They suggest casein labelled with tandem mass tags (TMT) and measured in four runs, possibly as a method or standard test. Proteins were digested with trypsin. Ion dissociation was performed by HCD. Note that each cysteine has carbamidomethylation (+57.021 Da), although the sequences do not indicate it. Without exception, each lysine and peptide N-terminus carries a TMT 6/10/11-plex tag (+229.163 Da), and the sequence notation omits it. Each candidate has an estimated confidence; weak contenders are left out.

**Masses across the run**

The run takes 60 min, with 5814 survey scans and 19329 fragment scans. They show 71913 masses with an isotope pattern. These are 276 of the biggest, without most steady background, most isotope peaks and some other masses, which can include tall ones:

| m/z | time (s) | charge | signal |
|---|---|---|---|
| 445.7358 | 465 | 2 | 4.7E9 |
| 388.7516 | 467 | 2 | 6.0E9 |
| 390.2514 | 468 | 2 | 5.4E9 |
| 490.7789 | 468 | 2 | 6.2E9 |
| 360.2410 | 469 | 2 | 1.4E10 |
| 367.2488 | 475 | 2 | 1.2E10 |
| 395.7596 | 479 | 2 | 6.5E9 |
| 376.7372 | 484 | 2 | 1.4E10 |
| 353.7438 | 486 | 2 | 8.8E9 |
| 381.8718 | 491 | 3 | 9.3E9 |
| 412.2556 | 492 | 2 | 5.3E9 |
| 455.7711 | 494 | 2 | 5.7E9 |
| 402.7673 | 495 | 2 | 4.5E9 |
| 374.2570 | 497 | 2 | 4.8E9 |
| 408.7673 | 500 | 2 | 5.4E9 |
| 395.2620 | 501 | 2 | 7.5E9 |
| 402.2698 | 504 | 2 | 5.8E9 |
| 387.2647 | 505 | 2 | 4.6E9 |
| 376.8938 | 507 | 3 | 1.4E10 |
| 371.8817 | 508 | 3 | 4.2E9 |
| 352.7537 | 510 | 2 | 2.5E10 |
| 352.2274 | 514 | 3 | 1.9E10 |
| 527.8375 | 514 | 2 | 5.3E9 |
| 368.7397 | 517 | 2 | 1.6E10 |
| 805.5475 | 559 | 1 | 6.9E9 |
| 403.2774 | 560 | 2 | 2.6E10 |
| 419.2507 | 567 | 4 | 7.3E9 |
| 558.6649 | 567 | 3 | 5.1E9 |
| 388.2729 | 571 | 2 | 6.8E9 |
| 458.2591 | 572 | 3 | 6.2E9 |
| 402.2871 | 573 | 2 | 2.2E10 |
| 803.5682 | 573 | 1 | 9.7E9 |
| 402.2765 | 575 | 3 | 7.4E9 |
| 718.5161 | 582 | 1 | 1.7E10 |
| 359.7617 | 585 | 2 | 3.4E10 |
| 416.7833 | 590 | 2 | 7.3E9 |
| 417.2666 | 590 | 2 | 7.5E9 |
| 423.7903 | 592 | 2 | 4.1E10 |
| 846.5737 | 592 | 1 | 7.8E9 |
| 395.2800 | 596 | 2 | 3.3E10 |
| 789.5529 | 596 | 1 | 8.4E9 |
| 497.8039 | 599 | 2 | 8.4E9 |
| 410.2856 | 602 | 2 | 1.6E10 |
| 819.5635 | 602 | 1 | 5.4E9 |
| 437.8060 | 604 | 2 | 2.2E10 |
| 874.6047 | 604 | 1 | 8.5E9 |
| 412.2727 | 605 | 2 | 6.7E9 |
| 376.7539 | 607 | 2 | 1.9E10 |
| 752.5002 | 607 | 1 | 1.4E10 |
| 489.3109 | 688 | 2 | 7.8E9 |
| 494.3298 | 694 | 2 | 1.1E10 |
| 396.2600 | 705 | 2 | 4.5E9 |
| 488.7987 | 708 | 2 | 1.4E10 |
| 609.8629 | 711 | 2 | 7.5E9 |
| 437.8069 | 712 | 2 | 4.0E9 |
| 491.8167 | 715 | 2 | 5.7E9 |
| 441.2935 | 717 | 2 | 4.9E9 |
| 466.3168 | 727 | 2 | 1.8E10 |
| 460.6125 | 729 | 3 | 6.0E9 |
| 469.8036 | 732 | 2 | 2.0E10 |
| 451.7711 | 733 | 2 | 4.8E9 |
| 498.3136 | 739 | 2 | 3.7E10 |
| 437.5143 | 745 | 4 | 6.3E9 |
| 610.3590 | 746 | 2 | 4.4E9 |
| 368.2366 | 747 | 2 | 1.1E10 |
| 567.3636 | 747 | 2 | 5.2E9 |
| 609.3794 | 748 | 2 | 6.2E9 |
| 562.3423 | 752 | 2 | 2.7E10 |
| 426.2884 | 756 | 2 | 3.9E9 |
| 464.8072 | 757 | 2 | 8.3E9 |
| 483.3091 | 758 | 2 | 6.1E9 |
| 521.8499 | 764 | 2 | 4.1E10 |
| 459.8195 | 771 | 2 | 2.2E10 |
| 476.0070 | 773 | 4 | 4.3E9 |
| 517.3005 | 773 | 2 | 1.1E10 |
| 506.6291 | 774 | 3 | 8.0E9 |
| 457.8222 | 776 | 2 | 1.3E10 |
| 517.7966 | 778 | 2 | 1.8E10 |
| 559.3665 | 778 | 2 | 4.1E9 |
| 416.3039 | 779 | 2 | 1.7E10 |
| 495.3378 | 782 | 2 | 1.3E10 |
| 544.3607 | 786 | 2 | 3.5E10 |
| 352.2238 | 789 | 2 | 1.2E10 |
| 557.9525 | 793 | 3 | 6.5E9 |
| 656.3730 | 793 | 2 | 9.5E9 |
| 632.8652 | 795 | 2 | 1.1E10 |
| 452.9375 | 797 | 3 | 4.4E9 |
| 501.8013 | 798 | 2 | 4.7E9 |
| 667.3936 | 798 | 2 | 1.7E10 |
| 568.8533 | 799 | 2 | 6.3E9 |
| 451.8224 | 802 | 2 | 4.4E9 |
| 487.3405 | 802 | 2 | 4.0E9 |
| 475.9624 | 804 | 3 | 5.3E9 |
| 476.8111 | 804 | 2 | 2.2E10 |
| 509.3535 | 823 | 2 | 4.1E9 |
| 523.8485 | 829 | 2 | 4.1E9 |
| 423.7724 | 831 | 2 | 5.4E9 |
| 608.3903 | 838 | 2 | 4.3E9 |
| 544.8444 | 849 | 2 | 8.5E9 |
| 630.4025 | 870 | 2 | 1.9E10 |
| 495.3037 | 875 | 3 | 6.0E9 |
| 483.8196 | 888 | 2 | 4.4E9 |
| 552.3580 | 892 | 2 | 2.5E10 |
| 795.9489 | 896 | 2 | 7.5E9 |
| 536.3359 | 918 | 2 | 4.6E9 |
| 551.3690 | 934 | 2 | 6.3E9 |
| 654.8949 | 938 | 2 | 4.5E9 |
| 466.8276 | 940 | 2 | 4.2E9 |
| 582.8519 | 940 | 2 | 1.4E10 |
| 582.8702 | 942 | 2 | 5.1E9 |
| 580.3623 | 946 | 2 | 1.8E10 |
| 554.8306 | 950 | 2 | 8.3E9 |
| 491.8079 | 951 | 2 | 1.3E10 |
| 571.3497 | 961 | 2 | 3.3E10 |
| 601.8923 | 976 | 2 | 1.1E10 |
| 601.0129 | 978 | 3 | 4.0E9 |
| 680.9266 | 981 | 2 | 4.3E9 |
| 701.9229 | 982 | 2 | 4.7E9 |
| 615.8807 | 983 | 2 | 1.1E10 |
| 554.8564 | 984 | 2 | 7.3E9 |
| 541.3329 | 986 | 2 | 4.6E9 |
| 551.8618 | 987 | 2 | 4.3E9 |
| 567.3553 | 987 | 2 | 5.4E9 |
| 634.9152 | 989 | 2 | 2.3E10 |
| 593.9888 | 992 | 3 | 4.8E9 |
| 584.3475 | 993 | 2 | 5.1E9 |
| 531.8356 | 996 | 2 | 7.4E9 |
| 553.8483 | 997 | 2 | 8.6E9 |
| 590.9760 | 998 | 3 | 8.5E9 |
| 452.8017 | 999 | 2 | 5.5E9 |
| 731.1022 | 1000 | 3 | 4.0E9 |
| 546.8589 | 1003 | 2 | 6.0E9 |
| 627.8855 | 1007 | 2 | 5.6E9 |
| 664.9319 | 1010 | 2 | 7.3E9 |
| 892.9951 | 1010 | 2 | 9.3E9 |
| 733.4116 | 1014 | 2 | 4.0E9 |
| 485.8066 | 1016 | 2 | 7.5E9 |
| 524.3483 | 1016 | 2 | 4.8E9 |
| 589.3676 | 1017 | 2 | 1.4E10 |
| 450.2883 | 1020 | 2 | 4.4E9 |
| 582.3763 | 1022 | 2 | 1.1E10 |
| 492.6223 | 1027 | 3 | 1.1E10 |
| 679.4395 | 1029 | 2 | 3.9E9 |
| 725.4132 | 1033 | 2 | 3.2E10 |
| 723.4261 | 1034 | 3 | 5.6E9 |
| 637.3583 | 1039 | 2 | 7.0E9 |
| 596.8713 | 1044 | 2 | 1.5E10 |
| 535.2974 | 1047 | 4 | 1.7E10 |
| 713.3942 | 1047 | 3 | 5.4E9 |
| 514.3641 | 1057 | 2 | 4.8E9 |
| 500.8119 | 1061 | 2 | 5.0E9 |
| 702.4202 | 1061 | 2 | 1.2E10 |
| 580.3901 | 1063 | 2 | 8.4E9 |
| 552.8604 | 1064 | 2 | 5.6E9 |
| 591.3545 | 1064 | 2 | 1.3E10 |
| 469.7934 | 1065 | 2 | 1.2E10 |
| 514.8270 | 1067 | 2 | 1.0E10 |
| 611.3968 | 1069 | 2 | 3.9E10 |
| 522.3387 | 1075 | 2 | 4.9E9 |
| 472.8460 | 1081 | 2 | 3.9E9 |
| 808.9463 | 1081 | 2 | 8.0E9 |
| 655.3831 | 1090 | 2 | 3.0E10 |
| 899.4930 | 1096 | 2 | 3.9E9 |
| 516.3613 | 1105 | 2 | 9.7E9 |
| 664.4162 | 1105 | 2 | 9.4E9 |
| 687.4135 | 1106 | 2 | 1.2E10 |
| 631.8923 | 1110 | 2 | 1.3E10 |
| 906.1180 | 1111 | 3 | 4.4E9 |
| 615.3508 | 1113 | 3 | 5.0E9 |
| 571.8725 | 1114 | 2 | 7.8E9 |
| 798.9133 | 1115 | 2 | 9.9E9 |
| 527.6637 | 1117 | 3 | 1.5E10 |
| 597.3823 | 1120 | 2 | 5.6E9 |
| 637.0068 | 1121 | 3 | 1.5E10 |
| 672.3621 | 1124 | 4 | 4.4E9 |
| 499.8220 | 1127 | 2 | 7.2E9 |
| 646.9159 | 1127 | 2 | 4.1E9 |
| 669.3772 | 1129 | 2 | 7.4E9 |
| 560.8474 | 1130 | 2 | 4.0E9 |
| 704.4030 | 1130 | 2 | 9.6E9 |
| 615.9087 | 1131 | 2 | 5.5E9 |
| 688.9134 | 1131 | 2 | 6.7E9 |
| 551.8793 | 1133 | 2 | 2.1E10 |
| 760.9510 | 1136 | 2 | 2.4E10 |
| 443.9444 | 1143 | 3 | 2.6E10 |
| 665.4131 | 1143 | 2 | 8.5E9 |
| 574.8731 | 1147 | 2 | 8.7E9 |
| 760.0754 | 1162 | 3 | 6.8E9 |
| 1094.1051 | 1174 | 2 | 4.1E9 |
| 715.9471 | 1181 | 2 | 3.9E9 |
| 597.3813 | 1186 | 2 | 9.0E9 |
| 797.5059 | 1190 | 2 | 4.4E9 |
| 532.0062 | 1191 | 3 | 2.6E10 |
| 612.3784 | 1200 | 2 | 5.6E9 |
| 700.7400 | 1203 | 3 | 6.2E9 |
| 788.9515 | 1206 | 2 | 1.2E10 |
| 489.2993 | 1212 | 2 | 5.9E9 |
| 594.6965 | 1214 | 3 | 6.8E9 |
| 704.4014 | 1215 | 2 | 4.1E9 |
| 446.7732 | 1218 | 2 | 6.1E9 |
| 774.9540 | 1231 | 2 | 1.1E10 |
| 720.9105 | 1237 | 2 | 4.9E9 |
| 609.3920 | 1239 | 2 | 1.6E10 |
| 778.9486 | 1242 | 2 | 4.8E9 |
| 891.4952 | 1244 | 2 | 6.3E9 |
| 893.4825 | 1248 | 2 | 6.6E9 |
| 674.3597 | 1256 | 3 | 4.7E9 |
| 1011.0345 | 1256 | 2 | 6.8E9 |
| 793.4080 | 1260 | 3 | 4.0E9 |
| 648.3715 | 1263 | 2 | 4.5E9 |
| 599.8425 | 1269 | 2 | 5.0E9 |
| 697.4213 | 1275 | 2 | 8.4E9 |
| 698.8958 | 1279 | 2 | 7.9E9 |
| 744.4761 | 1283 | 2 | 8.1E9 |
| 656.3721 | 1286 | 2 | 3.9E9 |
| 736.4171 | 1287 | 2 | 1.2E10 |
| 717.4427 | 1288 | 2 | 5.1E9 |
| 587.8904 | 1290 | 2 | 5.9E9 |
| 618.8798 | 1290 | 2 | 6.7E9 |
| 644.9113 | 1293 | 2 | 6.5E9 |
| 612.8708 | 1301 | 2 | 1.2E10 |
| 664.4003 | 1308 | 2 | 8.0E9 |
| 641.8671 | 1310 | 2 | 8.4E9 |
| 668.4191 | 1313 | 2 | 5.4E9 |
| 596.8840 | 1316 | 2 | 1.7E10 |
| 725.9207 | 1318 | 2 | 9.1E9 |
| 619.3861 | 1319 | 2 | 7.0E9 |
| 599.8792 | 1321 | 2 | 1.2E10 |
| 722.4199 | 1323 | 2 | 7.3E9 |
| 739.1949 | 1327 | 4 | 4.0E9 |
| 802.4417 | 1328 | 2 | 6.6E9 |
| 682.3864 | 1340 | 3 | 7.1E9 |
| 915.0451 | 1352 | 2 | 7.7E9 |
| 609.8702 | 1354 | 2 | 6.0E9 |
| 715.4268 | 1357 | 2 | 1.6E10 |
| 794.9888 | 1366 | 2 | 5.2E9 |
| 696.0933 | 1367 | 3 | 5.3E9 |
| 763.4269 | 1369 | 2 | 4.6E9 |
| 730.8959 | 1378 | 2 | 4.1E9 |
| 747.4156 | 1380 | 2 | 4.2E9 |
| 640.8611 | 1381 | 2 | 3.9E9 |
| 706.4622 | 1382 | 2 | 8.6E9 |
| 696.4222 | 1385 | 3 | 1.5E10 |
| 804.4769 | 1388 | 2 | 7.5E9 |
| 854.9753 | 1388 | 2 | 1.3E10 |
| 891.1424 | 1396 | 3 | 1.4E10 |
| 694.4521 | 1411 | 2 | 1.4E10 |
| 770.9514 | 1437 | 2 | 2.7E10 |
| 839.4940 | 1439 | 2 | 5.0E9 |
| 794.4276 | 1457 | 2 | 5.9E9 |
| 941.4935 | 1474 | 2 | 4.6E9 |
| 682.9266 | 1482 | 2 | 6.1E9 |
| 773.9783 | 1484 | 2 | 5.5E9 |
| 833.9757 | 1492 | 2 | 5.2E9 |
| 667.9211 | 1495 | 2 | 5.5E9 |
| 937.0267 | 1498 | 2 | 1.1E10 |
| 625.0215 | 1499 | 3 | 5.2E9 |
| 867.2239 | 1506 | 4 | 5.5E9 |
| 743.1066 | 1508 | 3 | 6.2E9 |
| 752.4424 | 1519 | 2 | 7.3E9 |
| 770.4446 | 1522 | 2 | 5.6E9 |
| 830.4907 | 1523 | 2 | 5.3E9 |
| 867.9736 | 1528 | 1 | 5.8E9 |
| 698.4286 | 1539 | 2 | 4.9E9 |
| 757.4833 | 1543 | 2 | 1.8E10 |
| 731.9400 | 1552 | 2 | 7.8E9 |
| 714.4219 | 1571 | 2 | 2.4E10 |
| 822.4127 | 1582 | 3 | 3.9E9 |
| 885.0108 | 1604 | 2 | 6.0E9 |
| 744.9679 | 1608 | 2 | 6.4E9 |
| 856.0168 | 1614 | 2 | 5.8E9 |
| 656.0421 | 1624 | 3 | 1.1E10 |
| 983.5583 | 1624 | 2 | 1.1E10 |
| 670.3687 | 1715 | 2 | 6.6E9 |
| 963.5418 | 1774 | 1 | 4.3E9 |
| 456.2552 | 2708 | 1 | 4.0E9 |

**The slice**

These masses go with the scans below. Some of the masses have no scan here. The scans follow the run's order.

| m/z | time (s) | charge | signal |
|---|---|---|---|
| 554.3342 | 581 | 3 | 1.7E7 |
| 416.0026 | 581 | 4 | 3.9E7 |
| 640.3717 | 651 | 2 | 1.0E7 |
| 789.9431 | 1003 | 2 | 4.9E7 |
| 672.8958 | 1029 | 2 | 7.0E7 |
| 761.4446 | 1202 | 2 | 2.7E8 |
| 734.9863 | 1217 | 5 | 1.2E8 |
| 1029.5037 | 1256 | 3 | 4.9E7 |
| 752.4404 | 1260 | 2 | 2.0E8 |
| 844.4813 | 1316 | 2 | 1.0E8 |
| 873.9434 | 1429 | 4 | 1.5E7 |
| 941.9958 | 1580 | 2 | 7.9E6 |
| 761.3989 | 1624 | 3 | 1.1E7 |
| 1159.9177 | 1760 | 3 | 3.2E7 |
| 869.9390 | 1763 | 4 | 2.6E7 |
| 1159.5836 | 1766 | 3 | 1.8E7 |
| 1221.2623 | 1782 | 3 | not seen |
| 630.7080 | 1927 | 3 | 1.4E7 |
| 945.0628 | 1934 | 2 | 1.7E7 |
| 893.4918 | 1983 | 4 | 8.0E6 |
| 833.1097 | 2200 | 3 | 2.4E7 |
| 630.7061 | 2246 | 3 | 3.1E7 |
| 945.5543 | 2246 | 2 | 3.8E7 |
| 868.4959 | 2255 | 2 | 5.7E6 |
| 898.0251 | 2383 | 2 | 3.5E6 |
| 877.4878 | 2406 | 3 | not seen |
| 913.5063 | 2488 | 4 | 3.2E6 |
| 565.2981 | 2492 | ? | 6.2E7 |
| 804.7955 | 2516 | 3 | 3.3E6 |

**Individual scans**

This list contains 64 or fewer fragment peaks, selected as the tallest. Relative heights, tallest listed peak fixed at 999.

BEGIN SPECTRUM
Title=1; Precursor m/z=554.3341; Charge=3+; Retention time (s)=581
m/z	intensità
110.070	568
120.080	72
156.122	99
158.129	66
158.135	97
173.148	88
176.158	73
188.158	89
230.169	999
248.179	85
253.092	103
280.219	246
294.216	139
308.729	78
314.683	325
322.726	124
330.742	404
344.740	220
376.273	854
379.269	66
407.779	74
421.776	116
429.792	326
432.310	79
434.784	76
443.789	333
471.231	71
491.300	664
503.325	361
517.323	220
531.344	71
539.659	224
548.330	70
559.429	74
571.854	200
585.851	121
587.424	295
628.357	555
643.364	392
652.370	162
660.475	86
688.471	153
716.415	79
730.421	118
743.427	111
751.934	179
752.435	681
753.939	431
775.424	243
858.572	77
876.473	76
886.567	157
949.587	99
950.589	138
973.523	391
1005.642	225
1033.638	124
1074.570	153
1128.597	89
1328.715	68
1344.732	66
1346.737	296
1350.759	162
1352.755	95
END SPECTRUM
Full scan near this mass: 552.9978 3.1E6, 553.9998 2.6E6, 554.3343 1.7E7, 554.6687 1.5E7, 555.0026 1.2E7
Candidate: KTPTFHDK (0.99)
Identified fragments: 230.169 -> intact tag; 376.273 -> y1; 491.300 -> y2; 110.070 -> imm H; 628.357 -> y3; 643.364 -> b7^2; 973.523 -> y6; 443.789 -> b4^2; 314.683 -> y3^2; 587.424 -> b1; 775.424 -> y4; 1005.642 -> a5; 344.740 -> b2^2; 517.323 -> b5^2; 886.567 -> b4; 688.471 -> b2; 1074.570 -> y7; 294.216 -> b1^2; 1033.638 -> b5; 585.851 -> b6^2; 253.092 -> int. HD; 660.475 -> a2; 858.572 -> a4; 876.473 -> y5; 434.784 -> b4-18^2; 559.429 -> a1; 120.080 -> imm F; 548.330 -> prec-18^3

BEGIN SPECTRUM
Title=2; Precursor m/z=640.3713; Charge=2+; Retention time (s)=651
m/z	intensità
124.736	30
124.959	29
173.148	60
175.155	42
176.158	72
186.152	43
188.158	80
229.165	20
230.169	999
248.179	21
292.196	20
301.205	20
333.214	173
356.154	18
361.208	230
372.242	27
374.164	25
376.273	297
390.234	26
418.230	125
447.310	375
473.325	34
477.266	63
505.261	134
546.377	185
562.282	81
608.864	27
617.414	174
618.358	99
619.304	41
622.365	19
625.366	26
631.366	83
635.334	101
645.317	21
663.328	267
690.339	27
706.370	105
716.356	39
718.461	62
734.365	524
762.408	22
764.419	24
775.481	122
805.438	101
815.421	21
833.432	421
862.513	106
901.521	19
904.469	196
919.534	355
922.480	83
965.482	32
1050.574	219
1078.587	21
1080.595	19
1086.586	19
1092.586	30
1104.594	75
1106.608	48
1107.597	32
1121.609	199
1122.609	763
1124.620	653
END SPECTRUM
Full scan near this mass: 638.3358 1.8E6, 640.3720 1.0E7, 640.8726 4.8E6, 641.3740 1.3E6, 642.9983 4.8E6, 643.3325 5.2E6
Candidate: MGSGTAVAK (0.99)
Identified fragments: 230.169 -> intact tag; 734.365 -> b6; 833.432 -> b7; 447.310 -> y2; 919.534 -> y8; 376.273 -> y1; 663.328 -> b5; 361.208 -> b1; 904.469 -> b8; 546.377 -> y3; 617.414 -> y4; 333.214 -> a1; 505.261 -> b3; 418.230 -> b2; 775.481 -> y6; 862.513 -> y7; 706.370 -> a6; 635.334 -> a5; 805.438 -> a7; 631.366 -> prec-18^2; 562.282 -> b4; 477.266 -> a3; 718.461 -> y5; 716.356 -> b6-18; 390.234 -> a2; 815.421 -> b7-18; 645.317 -> b5-18; 901.521 -> y8-18

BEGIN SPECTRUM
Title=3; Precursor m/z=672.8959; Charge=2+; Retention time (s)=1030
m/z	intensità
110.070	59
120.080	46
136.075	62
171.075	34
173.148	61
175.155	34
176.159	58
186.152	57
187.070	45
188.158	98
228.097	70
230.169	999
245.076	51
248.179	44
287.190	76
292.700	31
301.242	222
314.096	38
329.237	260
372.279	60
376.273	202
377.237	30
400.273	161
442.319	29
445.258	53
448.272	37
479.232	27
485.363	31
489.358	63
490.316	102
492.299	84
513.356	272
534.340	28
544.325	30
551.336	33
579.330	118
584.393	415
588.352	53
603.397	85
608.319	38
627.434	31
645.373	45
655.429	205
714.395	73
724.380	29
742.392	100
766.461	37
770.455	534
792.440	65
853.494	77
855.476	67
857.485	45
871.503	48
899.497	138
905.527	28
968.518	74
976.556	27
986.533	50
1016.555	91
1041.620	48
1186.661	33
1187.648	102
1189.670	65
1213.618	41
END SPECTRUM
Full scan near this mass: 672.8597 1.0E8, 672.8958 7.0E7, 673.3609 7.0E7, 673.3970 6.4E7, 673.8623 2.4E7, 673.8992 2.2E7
Candidate: VYSYLNK (0.99)
Identified fragments: 230.169 -> intact tag; 329.237 -> b1; 301.242 -> a1; 376.273 -> y1; 579.330 -> b3; 490.316 -> y2; 742.392 -> b4; 1016.555 -> y6; 603.397 -> y3; 492.299 -> b2; 853.494 -> y5; 714.395 -> a4; 855.476 -> b5; 136.075 -> imm Y; 766.461 -> y4; 551.336 -> a3; 724.380 -> b4-18

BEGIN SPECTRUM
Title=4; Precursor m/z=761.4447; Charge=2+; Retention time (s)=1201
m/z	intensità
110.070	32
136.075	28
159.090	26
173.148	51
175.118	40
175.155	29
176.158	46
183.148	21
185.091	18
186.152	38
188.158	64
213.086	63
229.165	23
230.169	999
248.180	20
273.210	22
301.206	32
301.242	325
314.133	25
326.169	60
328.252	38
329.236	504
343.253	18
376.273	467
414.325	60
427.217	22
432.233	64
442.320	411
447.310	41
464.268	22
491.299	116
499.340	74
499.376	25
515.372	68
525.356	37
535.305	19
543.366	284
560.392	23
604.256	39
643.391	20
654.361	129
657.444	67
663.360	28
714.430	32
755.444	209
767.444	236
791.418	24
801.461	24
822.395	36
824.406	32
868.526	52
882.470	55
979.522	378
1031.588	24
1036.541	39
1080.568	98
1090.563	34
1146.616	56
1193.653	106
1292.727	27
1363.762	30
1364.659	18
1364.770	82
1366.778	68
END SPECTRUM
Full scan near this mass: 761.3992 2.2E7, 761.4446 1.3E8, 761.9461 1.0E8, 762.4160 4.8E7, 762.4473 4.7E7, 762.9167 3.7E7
Candidate: VLTPDLYN(+0.98)K (0.99)
Identified fragments: 230.169 -> intact tag; 329.236 -> b1; 376.273 -> y1; 442.320 -> b2; 979.522 -> y6; 301.242 -> a1; 543.366 -> b3; 767.444 -> y4; 755.444 -> b5; 654.361 -> y3; 491.299 -> y2; 1193.653 -> y8; 1080.568 -> y7; 515.372 -> a3; 213.086 -> int. PD; 414.325 -> a2; 326.169 -> int. PDL; 1146.616 -> b8; 882.470 -> y5; 868.526 -> b6; 604.256 -> int. PDLYN(+0.98); 525.356 -> b3-18; 136.075 -> imm Y; 314.133 -> int. TPD; 1031.588 -> b7; 427.217 -> int. LTPD; 185.091 -> int. PD-28

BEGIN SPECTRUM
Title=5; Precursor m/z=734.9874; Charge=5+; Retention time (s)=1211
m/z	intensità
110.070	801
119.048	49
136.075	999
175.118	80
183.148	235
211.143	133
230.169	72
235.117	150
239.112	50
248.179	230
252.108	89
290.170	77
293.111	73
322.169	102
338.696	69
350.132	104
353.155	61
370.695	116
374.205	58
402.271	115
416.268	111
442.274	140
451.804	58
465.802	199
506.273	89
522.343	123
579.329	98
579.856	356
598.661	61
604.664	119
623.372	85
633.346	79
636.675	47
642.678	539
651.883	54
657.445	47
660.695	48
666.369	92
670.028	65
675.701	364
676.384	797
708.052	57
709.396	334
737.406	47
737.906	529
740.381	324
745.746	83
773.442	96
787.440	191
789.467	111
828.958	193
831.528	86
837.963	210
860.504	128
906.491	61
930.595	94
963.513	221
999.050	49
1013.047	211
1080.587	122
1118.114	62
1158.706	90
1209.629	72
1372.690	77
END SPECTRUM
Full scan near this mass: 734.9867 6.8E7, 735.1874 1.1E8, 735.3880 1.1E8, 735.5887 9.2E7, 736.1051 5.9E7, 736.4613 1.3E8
Candidate: no peptide assigned

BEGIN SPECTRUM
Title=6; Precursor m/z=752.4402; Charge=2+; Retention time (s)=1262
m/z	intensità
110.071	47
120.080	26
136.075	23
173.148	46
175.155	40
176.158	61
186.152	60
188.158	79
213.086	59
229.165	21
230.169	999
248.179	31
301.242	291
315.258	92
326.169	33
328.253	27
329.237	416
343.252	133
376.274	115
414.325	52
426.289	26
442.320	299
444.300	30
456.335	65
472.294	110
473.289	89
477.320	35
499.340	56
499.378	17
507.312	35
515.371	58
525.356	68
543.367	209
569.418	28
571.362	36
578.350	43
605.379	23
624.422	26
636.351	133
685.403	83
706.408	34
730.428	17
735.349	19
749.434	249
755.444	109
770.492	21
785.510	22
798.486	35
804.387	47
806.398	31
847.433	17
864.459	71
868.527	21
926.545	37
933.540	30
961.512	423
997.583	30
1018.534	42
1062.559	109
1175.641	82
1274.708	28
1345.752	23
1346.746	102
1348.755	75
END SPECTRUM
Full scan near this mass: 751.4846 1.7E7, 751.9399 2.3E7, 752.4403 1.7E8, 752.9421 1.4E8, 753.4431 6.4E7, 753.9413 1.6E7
Against scan 4, the neutral mass is about 18.01 Da lighter. The peaks in common include scan 4's b1, b2, b3, b5, b6 and y1. Shifted by that mass: that scan's y2 to 473.289, y3 to 636.351, y4 to 749.434, y5 to 864.459, y6 to 961.512.
Candidate: VLTPDLYN(-17.03)K (0.75)
Identified fragments: 230.169 -> intact tag; 961.512 -> y6; 329.237 -> b1; 442.320 -> b2; 301.242 -> a1; 749.434 -> y4; 543.367 -> b3; 636.351 -> y3; 376.274 -> y1; 755.444 -> b5; 1062.559 -> y7; 473.289 -> y2; 1175.641 -> y8; 864.459 -> y5; 525.356 -> b3-18; 213.086 -> int. PD; 515.371 -> a3; 414.325 -> a2; 326.169 -> int. PDL; 136.075 -> imm Y; 868.527 -> b6; 847.433 -> y5-17

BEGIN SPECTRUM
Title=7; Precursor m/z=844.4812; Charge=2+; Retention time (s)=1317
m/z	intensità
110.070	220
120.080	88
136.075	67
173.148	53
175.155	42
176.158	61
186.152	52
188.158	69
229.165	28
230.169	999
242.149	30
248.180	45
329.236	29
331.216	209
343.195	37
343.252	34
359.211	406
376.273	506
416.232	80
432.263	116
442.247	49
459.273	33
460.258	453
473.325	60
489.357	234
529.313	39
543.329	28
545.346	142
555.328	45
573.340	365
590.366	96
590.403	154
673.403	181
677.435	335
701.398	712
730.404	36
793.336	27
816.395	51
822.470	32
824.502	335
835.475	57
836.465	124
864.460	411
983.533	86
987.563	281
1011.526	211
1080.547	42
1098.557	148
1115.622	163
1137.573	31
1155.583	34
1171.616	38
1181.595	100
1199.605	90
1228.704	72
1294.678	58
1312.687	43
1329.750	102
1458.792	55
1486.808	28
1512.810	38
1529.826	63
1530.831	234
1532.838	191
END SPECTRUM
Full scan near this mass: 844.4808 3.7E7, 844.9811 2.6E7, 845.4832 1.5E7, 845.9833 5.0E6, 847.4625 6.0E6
Candidate: ETLQYFSTLK (0.99)
Identified fragments: 230.169 -> intact tag; 701.398 -> b4; 376.273 -> y1; 460.258 -> b2; 864.460 -> b5; 359.211 -> b1; 573.340 -> b3; 677.435 -> y4; 824.502 -> y5; 987.563 -> y6; 489.357 -> y2; 1011.526 -> b6; 331.216 -> a1; 673.403 -> a4; 1115.622 -> y7; 590.403 -> y3; 1098.557 -> b7; 545.346 -> a3; 836.465 -> a5; 432.263 -> a2; 1329.750 -> y9; 1181.595 -> b8-18; 1199.605 -> b8; 120.080 -> imm F; 983.533 -> a6; 1228.704 -> y8; 136.075 -> imm Y; 1294.678 -> b9-18; 835.475 -> prec-18^2; 442.247 -> b2-18; 555.328 -> b3-18; 1312.687 -> b9; 1080.547 -> b7-18; 1171.616 -> a8; 343.195 -> int. TLQ; 242.149 -> int. LQ

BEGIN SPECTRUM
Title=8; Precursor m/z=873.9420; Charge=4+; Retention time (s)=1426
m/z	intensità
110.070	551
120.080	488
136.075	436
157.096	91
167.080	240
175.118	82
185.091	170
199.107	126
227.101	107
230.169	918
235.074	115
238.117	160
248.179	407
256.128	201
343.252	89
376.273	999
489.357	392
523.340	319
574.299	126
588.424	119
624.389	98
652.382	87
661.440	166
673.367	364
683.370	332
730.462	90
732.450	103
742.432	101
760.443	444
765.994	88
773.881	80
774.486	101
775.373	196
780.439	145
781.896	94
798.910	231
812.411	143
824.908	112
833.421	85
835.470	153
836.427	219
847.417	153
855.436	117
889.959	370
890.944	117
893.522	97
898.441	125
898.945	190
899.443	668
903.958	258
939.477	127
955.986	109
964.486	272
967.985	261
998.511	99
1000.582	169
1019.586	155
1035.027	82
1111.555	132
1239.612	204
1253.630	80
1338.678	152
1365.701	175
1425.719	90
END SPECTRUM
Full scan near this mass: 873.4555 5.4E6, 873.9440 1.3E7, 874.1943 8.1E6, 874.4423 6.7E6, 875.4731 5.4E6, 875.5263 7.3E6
Candidate: ENTVYQFQVSAM(+15.99)NIAGLGAPSAVSECFK (0.99)
Identified fragments: 376.273 -> y1; 230.169 -> intact tag; 899.443 -> y5; 120.080 -> imm F; 136.075 -> imm Y; 673.367 -> b4; 683.370 -> y3; 523.340 -> y2; 964.486 -> b6; 836.427 -> b5; 1239.612 -> b8; 256.128 -> int. APS; 238.117 -> int. APS-18; 1338.678 -> b9; 812.411 -> y4; 1111.555 -> b7; 574.299 -> b3; 998.511 -> y6; 1425.719 -> b10; 1253.630 -> y9

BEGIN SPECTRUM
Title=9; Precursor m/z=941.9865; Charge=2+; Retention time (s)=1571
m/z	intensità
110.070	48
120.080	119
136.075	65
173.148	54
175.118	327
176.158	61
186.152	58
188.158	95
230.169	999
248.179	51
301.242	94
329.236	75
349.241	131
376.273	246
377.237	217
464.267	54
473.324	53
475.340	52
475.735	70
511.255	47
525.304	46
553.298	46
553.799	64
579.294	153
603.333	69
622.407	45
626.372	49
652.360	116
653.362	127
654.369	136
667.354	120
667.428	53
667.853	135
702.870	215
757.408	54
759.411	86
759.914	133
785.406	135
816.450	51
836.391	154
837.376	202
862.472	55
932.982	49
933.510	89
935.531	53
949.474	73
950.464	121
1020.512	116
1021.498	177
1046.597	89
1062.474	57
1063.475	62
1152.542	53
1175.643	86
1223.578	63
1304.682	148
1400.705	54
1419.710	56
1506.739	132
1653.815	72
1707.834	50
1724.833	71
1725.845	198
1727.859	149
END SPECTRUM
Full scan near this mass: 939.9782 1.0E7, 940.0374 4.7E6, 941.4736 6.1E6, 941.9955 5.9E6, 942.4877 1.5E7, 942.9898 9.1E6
Candidate: FSN(+0.98)EEIAMATVTALR (0.99)
Identified fragments: 230.169 -> intact tag; 175.118 -> y1; 377.237 -> b1; 837.376 -> b5; 1021.498 -> b7; 579.294 -> b3; 1304.682 -> y12; 1506.739 -> y14; 349.241 -> a1; 950.464 -> b6; 120.080 -> imm F; 1046.597 -> y10; 933.510 -> y9; 1175.643 -> y11; 1223.578 -> b9; 1419.710 -> y13; 862.472 -> y8; 464.267 -> b2; 1152.542 -> b8; 932.982 -> prec-18^2

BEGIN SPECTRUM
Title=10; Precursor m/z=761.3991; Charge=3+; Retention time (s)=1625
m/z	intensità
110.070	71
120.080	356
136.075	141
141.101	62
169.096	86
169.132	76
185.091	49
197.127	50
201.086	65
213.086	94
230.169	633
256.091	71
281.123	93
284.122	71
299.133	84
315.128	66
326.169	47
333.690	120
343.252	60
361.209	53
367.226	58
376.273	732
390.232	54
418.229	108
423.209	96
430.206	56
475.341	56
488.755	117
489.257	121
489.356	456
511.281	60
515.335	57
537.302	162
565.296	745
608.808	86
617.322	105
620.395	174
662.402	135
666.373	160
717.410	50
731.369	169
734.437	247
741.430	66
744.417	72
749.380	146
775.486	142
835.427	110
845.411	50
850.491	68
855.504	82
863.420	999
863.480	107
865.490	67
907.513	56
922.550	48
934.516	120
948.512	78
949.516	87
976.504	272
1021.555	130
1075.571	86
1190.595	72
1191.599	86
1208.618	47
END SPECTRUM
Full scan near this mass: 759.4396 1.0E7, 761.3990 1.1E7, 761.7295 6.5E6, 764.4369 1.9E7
Candidate: MGFPSNIVDSAAENMIK (0.99)
Identified fragments: 863.420 -> b6; 565.296 -> b3; 376.273 -> y1; 230.169 -> intact tag; 489.356 -> y2; 120.080 -> imm F; 976.504 -> b7; 734.437 -> y4; 620.395 -> y3; 731.369 -> b5-18; 537.302 -> a3; 749.380 -> b5; 934.516 -> y6; 835.427 -> a6; 418.229 -> b2; 863.480 -> y5; 281.123 -> int. PSN-18; 949.516 -> a7 M+1; 1191.599 -> b9 M+1; 1075.571 -> b8; 299.133 -> int. PSN; 948.512 -> a7; 1190.595 -> b9; 315.128 -> int. AEN; 201.086 -> int. AE; 511.281 -> int. PSNIV; 390.232 -> a2; 361.209 -> b1; 845.411 -> b6-18; 717.410 -> y4-17; 185.091 -> int. PS

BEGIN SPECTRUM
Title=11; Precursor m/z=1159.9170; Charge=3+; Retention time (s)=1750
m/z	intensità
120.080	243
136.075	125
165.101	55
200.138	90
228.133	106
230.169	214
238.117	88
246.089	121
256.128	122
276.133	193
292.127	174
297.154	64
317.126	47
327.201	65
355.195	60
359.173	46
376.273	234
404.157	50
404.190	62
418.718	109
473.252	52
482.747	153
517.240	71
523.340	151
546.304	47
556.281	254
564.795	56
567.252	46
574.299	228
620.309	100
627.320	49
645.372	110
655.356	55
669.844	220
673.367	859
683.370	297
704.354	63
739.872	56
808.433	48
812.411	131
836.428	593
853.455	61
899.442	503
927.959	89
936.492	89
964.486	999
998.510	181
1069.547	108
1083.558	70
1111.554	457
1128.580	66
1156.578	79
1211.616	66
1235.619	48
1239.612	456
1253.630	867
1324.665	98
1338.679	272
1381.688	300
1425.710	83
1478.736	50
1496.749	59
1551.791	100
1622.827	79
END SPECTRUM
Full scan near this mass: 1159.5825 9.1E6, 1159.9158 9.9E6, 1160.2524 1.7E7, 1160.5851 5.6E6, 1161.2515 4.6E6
Candidate: ENTVYQFQVSAMNIAGLGAPSAVSECFK selected as M+1 (0.99)
Identified fragments: 964.486 -> b6; 1253.630 -> y9; 673.367 -> b4; 836.428 -> b5; 899.442 -> y5; 1111.554 -> b7; 1239.612 -> b8; 1381.688 -> y11; 683.370 -> y3; 1338.679 -> b9; 120.080 -> imm F; 376.273 -> y1; 574.299 -> b3; 230.169 -> intact tag; 276.133 -> int. QF; 998.510 -> y6; 292.127 -> int. YQ; 523.340 -> y2; 812.411 -> y4; 136.075 -> imm Y; 256.128 -> int. APS; 246.089 -> int. MN; 645.372 -> a4; 1069.547 -> y7; 228.133 -> int. QV; 1551.791 -> y13; 1324.665 -> y10; 200.138 -> int. QV-28; 936.492 -> a6; 238.117 -> int. APS-18; 1425.710 -> b10; 1622.827 -> y14; 1156.578 -> y8; 1083.558 -> a7; 1211.616 -> a8; 404.190 -> int. QFQ; 355.195 -> int. PSAV; 1496.749 -> b11; 655.356 -> b4-18; 473.252 -> b2; 404.157 -> int. SAMN; 1478.736 -> b11-18; 627.320 -> y9^2; 808.433 -> a5; 1235.619 -> y9-18; 317.126 -> int. AMN; 546.304 -> a3; 567.252 -> int. YQFQ; 359.173 -> int. MNI

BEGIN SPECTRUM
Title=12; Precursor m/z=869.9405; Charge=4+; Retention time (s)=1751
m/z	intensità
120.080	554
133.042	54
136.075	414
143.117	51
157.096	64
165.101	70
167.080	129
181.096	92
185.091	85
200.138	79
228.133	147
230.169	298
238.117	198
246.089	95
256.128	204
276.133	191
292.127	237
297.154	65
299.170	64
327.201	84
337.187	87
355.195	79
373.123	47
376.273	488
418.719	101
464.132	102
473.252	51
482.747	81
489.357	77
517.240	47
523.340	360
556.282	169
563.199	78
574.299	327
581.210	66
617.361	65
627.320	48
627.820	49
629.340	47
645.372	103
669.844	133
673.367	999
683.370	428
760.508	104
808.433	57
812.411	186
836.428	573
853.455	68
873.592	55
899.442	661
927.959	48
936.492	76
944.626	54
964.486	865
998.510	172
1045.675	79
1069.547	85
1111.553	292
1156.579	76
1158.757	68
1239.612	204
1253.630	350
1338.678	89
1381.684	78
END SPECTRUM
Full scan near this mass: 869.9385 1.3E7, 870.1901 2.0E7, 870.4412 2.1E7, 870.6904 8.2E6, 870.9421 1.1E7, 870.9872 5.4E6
Compared with scan 8, the neutral mass is about 16.01 Da lighter. Recurring here: scan 8's b9, y1, y2, y3, y4, y5, y6 and y9.
Candidate: ENTVYQFQVSAMNIAGLGAPSAVSECFK (0.99)
Identified fragments: 673.367 -> b4; 964.486 -> b6; 899.442 -> y5; 836.428 -> b5; 120.080 -> imm F; 376.273 -> y1; 683.370 -> y3; 136.075 -> imm Y; 523.340 -> y2; 1253.630 -> y9; 574.299 -> b3; 230.169 -> intact tag; 1111.553 -> b7; 292.127 -> int. YQ; 1239.612 -> b8; 256.128 -> int. APS; 238.117 -> int. APS-18; 276.133 -> int. QF; 812.411 -> y4; 998.510 -> y6; 228.133 -> int. QV; 167.080 -> int. PS-18; 645.372 -> a4; 246.089 -> int. MN; 1338.678 -> b9; 1069.547 -> y7; 185.091 -> int. PS; 355.195 -> int. PSAV; 200.138 -> int. QV-28; 1381.684 -> y11; 1156.579 -> y8; 936.492 -> a6; 157.096 -> int. PS-28; 299.170 -> int. NIA; 808.433 -> a5; 133.042 -> imm C(cam); 473.252 -> b2; 627.820 -> y9^2 M+1; 627.320 -> y9^2

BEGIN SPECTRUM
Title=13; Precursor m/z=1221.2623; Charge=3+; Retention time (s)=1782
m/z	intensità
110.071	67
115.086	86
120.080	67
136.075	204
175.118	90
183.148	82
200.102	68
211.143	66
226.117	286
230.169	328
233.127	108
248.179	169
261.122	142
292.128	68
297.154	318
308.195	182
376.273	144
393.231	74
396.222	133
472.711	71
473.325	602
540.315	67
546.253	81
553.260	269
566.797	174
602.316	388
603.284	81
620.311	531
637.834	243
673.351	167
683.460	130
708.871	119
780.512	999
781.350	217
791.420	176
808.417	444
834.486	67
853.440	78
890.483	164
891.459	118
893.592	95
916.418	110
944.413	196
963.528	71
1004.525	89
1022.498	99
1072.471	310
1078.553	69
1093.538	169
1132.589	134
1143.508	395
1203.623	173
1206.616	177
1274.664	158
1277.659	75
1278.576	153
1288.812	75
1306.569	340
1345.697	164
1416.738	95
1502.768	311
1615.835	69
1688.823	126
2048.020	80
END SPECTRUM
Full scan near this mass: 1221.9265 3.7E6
Candidate: YCPMYQAYPPLPYVGEPQALAMSAIPGAGYR selected as M+1 (0.99)
Identified fragments: 620.311 -> y6; 1143.508 -> b7; 1306.569 -> b8; 230.169 -> intact tag; 297.154 -> int. PQA; 1502.768 -> y15; 1072.471 -> b6; 226.117 -> int. PGA; 553.260 -> b2; 781.350 -> b4; 136.075 -> imm Y; 944.413 -> b5; 308.195 -> int. PPL; 1206.616 -> y12; 1093.538 -> y11; 1278.576 -> a8; 1688.823 -> y17; 891.459 -> y9; 916.418 -> a5; 1022.498 -> y10; 175.118 -> y1; 546.253 -> int. PYVGE; 603.284 -> y6-17; 2048.020 -> y20; 1277.659 -> y13; 393.231 -> b1; 292.128 -> int. AGY

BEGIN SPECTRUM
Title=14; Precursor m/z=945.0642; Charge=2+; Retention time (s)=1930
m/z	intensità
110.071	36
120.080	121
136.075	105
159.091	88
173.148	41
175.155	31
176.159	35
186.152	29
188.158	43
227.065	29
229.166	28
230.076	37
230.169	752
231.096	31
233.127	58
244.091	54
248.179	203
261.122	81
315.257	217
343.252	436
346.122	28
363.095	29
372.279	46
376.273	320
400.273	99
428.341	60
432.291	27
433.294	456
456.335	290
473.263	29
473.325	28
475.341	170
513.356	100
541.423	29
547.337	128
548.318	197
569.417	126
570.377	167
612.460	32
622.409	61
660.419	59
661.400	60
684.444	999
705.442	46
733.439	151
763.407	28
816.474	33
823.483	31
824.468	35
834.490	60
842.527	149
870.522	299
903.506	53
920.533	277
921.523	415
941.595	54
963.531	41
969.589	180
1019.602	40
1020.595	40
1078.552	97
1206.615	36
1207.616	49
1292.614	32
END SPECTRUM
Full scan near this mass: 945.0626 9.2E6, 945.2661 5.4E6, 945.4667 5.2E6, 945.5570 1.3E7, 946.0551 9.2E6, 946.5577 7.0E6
Candidate: LILDWVPYINGK (0.99)
Identified fragments: 684.444 -> b4; 230.169 -> intact tag; 433.294 -> y2; 343.252 -> b1; 376.273 -> y1; 870.522 -> b5; 456.335 -> b2; 920.533 -> y6; 315.257 -> a1; 969.589 -> b6; 842.527 -> a5; 547.337 -> y3; 569.417 -> b3; 136.075 -> imm Y; 159.091 -> imm W; 261.122 -> int. PY; 428.341 -> a2; 660.419 -> y4; 233.127 -> int. PY-28; 941.595 -> a6; 903.506 -> y6-17; 1019.602 -> y7; 823.483 -> y5; 541.423 -> a3

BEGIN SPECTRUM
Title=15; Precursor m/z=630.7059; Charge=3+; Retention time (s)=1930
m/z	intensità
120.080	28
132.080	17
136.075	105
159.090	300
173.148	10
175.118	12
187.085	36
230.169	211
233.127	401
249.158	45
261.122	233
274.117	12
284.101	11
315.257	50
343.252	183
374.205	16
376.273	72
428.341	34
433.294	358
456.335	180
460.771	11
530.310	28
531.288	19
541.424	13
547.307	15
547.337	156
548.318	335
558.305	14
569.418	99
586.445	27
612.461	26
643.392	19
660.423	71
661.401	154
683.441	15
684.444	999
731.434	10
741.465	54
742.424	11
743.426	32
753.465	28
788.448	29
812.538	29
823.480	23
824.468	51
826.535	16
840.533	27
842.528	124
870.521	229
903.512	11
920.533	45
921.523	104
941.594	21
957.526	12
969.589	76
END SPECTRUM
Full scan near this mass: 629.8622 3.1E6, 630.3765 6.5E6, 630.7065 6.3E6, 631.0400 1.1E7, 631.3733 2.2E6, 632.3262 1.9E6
Relative to scan 14, the neutral mass is about 0.98 Da heavier. The peaks in common include that scan's b1, b2, b3, b4, b5, b6, y1 and y2. Moved by the same mass: that scan's y3 to 548.318, y4 to 661.401, y5 to 824.468, y6 to 921.523.
Candidate: LILDWVPYIN(+0.98)GK (0.95)
Identified fragments: 684.444 -> b4; 233.127 -> int. PY-28; 433.294 -> y2; 548.318 -> y3; 159.090 -> imm W; 261.122 -> int. PY; 870.521 -> b5; 230.169 -> intact tag; 343.252 -> b1; 456.335 -> b2; 661.401 -> y4; 842.528 -> a5; 136.075 -> imm Y; 921.523 -> y6; 569.418 -> b3; 969.589 -> b6; 376.273 -> y1; 824.468 -> y5; 315.257 -> a1; 428.341 -> a2; 530.310 -> y3-18; 941.594 -> a6; 643.392 -> y4-18; 531.288 -> y3-17; 374.205 -> int. PYI; 541.424 -> a3

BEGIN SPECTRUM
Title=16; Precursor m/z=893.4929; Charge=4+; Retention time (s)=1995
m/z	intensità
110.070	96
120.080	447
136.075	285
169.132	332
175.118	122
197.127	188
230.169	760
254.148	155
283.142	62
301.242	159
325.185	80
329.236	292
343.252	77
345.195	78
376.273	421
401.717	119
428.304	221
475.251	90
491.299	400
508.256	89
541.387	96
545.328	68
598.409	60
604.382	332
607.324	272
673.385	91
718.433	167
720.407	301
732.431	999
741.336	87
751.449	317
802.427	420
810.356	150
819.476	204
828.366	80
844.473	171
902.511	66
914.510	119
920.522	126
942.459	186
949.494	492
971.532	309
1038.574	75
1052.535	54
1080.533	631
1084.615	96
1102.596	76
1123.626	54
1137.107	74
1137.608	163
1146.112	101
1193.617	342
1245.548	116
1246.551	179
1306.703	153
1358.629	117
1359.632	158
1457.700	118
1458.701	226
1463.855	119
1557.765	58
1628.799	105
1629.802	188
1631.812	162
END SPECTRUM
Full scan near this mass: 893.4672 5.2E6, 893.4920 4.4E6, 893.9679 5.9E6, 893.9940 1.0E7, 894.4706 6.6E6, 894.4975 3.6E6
Candidate: DYVIVTWKPPNTTTESPVIGYFIDK (0.99)
Identified fragments: 732.431 -> b8^2; 230.169 -> intact tag; 120.080 -> imm F; 376.273 -> y1; 491.299 -> y2; 604.382 -> y3; 169.132 -> int. PV-28; 751.449 -> y4; 971.532 -> y6; 720.407 -> b4; 136.075 -> imm Y; 607.324 -> b3; 819.476 -> b5; 197.127 -> int. PV; 1137.608 -> b16-17^2; 920.522 -> b6; 914.510 -> y5; 1463.855 -> b8; 1146.112 -> b16^2; 1084.615 -> y7; 508.256 -> b2; 345.195 -> b1; 1102.596 -> b15^2; 1137.107 -> b16-18^2; 902.511 -> b6-18
Likely interfering peptide: VVIGMDVAASEFYR [z=2] - 175.118 -> y1; 428.304 -> b2; 541.387 -> b3; 598.409 -> b4; 844.473 -> b6; 942.459 -> y8; 1245.548 -> y11; 1358.629 -> y12; 1457.700 -> y13

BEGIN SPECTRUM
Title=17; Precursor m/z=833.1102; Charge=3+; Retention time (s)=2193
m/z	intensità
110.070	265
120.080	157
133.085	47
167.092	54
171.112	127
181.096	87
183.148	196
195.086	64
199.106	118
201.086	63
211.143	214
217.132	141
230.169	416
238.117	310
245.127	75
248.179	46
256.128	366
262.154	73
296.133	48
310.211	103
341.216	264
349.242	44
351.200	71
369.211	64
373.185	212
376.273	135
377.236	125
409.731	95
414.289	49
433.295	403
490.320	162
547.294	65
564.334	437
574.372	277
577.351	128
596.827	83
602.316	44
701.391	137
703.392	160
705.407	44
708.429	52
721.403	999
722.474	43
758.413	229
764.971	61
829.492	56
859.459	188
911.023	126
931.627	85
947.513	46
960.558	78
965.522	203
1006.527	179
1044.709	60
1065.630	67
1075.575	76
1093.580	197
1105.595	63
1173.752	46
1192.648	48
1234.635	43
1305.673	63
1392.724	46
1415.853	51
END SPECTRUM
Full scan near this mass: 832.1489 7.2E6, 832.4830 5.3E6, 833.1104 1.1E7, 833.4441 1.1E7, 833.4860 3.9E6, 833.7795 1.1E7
Candidate: no peptide assigned

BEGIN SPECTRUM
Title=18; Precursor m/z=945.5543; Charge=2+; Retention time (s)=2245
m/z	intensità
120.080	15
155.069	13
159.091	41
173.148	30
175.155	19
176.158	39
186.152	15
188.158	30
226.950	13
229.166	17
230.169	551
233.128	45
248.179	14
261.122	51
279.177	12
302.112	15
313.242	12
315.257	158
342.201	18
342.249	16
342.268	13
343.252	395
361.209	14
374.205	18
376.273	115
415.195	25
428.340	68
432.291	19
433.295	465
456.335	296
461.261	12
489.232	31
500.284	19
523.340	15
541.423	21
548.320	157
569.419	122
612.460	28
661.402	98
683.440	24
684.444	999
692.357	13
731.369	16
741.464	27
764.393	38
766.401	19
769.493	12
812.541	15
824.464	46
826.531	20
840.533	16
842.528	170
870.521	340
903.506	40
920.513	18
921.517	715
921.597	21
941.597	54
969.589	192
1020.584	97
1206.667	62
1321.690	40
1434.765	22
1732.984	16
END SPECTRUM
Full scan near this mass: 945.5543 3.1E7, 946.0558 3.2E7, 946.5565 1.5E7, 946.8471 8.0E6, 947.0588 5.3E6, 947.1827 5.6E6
The same neutral mass as scan 15, in a different charge state, but 5 min later. The peaks in common include scan 15's b5, b6, y1, y2, y3, y4, y5 and y6.
Candidate: LILDWVPYIN(+0.98)GK (0.99)
Identified fragments: 684.444 -> b4; 921.517 -> y6; 230.169 -> intact tag; 433.295 -> y2; 343.252 -> b1; 870.521 -> b5; 456.335 -> b2; 969.589 -> b6; 842.528 -> a5; 315.257 -> a1; 548.320 -> y3; 569.419 -> b3; 376.273 -> y1; 661.402 -> y4; 1020.584 -> y7; 428.340 -> a2; 1206.667 -> y8; 941.597 -> a6; 261.122 -> int. PY; 824.464 -> y5; 233.128 -> int. PY-28; 159.091 -> imm W; 1321.690 -> y9; 489.232 -> int. PYIN(+0.98); 415.195 -> int. LDW; 1434.765 -> y10; 541.423 -> a3; 342.201 -> int. ILD; 374.205 -> int. PYI; 302.112 -> int. DW; 461.261 -> y6^2

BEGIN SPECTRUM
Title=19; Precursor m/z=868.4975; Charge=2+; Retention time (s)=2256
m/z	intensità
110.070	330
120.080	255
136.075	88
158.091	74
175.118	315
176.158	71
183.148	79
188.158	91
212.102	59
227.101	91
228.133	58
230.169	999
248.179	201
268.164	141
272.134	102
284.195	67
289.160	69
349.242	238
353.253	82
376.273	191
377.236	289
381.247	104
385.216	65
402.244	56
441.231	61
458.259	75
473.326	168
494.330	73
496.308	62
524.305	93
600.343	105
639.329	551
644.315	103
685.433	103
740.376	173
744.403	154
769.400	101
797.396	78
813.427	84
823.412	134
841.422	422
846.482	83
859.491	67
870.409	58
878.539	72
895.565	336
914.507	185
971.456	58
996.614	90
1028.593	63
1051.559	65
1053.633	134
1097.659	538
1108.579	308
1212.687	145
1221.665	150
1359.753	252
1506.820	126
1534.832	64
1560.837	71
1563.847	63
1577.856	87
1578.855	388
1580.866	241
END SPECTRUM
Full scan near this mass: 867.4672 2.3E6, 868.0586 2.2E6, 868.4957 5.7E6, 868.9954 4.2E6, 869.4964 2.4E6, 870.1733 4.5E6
Candidate: FFDTTPLGLILNR (0.99)
Identified fragments: 230.169 -> intact tag; 639.329 -> b3; 1097.659 -> y10; 841.422 -> b5; 895.565 -> y8; 175.118 -> y1; 1108.579 -> b8; 377.236 -> b1; 120.080 -> imm F; 1359.753 -> y12; 349.242 -> a1; 740.376 -> b4; 1221.665 -> b9; 1212.687 -> y11; 268.164 -> int. PLG; 823.412 -> b5-18; 381.247 -> int. PLGL; 685.433 -> y6; 272.134 -> y2-17; 524.305 -> b2; 996.614 -> y9; 813.427 -> a5; 158.091 -> y1-17; 494.330 -> int. PLGLI; 878.539 -> y8-17; 289.160 -> y2; 284.195 -> int. LGL; 859.491 -> prec-18^2; 385.216 -> y3-17; 1051.559 -> b7; 496.308 -> a2; 228.133 -> int. LN; 402.244 -> y3

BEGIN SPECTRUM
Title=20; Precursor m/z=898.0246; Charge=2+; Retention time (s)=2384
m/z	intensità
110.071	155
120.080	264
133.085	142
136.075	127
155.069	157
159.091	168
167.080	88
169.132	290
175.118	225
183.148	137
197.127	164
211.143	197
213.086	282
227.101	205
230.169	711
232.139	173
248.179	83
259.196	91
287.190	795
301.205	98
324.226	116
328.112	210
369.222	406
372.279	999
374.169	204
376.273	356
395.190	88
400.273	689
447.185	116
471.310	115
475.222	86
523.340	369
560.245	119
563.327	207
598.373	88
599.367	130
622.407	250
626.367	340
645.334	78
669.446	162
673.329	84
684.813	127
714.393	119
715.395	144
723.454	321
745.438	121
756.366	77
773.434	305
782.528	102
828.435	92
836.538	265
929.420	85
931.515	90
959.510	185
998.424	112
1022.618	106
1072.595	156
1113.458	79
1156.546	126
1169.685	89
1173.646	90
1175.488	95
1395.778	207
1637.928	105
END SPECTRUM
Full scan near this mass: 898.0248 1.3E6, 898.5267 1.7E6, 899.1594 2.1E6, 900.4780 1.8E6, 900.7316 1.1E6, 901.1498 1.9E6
Candidate: GIPEFWLTVFK (0.99)
Identified fragments: 372.279 -> a2; 287.190 -> b1; 230.169 -> intact tag; 400.273 -> b2; 523.340 -> y2; 376.273 -> y1; 626.367 -> b4; 723.454 -> y4; 773.434 -> b5; 836.538 -> y5; 120.080 -> imm F; 622.407 -> y3; 1395.778 -> y9; 227.101 -> int. PE; 374.169 -> int. PEF; 211.143 -> int. IP; 959.510 -> b6; 159.091 -> imm W; 1072.595 -> b7; 183.148 -> int. IP-28; 745.438 -> a5; 560.245 -> int. PEFW; 1022.618 -> y6; 259.196 -> a1; 931.515 -> a6; 1173.646 -> b8; 1169.685 -> y7; 598.373 -> a4; 673.329 -> int. PEFWL

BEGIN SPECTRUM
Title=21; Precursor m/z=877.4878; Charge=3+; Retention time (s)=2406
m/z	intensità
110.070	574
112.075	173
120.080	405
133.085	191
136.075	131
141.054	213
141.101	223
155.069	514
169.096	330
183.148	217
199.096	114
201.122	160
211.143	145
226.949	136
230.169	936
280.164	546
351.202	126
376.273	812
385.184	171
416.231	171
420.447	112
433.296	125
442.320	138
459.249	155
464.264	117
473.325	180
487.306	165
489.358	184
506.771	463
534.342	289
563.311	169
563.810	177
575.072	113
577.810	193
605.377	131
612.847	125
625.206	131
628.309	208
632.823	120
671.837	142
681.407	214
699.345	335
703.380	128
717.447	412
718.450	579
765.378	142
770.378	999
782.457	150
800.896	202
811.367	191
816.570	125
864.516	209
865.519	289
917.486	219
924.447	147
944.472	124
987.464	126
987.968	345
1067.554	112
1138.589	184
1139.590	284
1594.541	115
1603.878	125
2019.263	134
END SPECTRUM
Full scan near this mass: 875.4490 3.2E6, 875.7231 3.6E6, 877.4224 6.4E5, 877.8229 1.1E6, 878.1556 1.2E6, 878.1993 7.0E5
Candidate: GEPDAAPLSAPAFSLIFPMLK (0.99)
Identified fragments: 770.378 -> b6; 230.169 -> intact tag; 376.273 -> y1; 717.447 -> y4; 120.080 -> imm F; 699.345 -> b5; 864.516 -> y5; 628.309 -> b4; 489.358 -> y2; 1138.589 -> b10; 416.231 -> b2; 782.457 -> y12^2; 1067.554 -> b9

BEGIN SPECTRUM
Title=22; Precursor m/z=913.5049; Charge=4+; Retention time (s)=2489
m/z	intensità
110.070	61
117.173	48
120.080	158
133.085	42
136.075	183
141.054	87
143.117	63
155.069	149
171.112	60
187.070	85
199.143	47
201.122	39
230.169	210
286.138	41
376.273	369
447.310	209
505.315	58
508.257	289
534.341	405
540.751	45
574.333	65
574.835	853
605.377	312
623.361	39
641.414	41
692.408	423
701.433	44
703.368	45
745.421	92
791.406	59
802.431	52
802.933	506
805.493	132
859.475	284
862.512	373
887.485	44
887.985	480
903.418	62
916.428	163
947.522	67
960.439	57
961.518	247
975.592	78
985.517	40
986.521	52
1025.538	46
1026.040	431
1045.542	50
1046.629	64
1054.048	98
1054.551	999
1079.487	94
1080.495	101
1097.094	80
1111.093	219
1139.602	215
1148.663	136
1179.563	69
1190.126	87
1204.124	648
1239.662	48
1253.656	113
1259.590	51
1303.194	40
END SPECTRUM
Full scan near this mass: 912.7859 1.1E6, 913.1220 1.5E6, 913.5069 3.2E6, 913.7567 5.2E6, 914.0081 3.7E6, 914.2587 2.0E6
Candidate: YDPSVKPPFDIGFEGIGEVVALGLSASAK (0.99)
Identified fragments: 1054.551 -> b15^2; 574.835 -> b6^2; 1204.124 -> b18^2; 802.933 -> b10^2; 887.985 -> b12^2; 1026.040 -> b14^2; 692.408 -> y5; 534.341 -> y3; 862.512 -> y7; 376.273 -> y1; 605.377 -> y4; 508.257 -> b2; 859.475 -> b11^2; 961.518 -> b13^2; 1111.093 -> b16^2; 1139.602 -> b17^2; 230.169 -> intact tag; 447.310 -> y2; 136.075 -> imm Y; 120.080 -> imm F; 1148.663 -> b6; 805.493 -> y6; 1253.656 -> b19^2; 745.421 -> b9^2; 187.070 -> int. EG; 975.592 -> y8; 1046.629 -> y9; 143.117 -> int. IG-28; 171.112 -> int. IG; 791.406 -> b5; 1045.542 -> b15-18^2; 199.143 -> int. VV; 286.138 -> int. DIG; 641.414 -> int. PSVK; 1303.194 -> b20^2; 201.122 -> int. LS; 623.361 -> b7^2

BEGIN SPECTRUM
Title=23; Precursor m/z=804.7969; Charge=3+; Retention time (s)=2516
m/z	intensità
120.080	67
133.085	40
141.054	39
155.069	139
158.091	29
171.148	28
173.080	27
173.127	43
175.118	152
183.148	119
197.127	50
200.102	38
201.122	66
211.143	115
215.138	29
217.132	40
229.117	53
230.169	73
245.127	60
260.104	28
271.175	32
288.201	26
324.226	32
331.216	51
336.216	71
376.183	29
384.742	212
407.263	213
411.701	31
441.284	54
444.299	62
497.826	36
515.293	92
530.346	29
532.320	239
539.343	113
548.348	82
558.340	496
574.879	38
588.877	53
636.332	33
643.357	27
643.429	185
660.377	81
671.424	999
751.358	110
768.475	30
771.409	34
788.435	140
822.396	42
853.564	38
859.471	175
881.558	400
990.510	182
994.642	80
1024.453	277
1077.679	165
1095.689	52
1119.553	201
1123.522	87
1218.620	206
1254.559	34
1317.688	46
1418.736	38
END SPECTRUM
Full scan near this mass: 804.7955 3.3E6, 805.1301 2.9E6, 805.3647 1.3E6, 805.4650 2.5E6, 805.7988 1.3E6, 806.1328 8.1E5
Candidate: TINIPLLTVVEMAQQPFLR (0.99)
Identified fragments: 671.424 -> b4; 558.340 -> b3; 881.558 -> b6; 532.320 -> y4; 1218.620 -> y10; 1119.553 -> y9; 643.429 -> a4; 990.510 -> y8; 859.471 -> y7; 1077.679 -> b8-18; 175.118 -> y1; 788.435 -> y6; 183.148 -> int. IP-28; 211.143 -> int. IP; 515.293 -> y4-17; 660.377 -> y5; 994.642 -> b7; 230.169 -> intact tag; 120.080 -> imm F; 201.122 -> int. TV; 444.299 -> b2; 245.127 -> int. PF; 229.117 -> int. VE; 1095.689 -> b8; 331.216 -> b1; 197.127 -> int. LT-18; 1317.688 -> y11; 173.127 -> int. TV-28; 217.132 -> int. PF-28; 853.564 -> a6; 200.102 -> int. AQ; 1418.736 -> y12; 771.409 -> y6-17; 271.175 -> y2-17; 324.226 -> int. IPL; 768.475 -> b5; 158.091 -> y1-17; 530.346 -> a3; 215.138 -> int. LT; 643.357 -> y5-17; 288.201 -> y2

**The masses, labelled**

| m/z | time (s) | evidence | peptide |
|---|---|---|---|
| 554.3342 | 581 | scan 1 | KTPTFHDK |
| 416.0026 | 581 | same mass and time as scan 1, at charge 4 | KTPTFHDK |
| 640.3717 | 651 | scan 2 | MGSGTAVAK |
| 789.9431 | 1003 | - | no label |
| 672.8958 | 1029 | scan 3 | VYSYLNK |
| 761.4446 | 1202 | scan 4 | VLTPDLYN(+0.98)K |
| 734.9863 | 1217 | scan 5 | no label |
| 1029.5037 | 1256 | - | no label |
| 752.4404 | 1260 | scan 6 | VLTPDLYN(-17.03)K (uncertain) |
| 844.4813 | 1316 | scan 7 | ETLQYFSTLK |
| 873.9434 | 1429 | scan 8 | ENTVYQFQVSAM(+15.99)NIAGLGAPSAVSECFK |
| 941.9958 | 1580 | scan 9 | FSN(+0.98)EEIAMATVTALR |
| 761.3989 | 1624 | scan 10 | MGFPSNIVDSAAENMIK |
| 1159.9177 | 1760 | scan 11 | ENTVYQFQVSAMNIAGLGAPSAVSECFK selected as M+1 |
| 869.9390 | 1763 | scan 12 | ENTVYQFQVSAMNIAGLGAPSAVSECFK |
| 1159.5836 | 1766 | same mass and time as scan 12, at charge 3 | ENTVYQFQVSAMNIAGLGAPSAVSECFK |
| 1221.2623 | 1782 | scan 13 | YCPMYQAYPPLPYVGEPQALAMSAIPGAGYR selected as M+1 |
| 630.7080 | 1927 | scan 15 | LILDWVPYIN(+0.98)GK |
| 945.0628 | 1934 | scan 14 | LILDWVPYINGK |
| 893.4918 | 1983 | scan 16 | DYVIVTWKPPNTTTESPVIGYFIDK |
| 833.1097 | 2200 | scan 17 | no label |
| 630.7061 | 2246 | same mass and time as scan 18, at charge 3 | LILDWVPYIN(+0.98)GK |
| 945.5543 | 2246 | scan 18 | LILDWVPYIN(+0.98)GK |
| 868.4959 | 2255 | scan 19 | FFDTTPLGLILNR |
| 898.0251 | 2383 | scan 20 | GIPEFWLTVFK |
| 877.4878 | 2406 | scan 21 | GEPDAAPLSAPAFSLIFPMLK |
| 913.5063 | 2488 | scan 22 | YDPSVKPPFDIGFEGIGEVVALGLSASAK |
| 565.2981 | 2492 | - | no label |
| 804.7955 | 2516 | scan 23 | TINIPLLTVVEMAQQPFLR |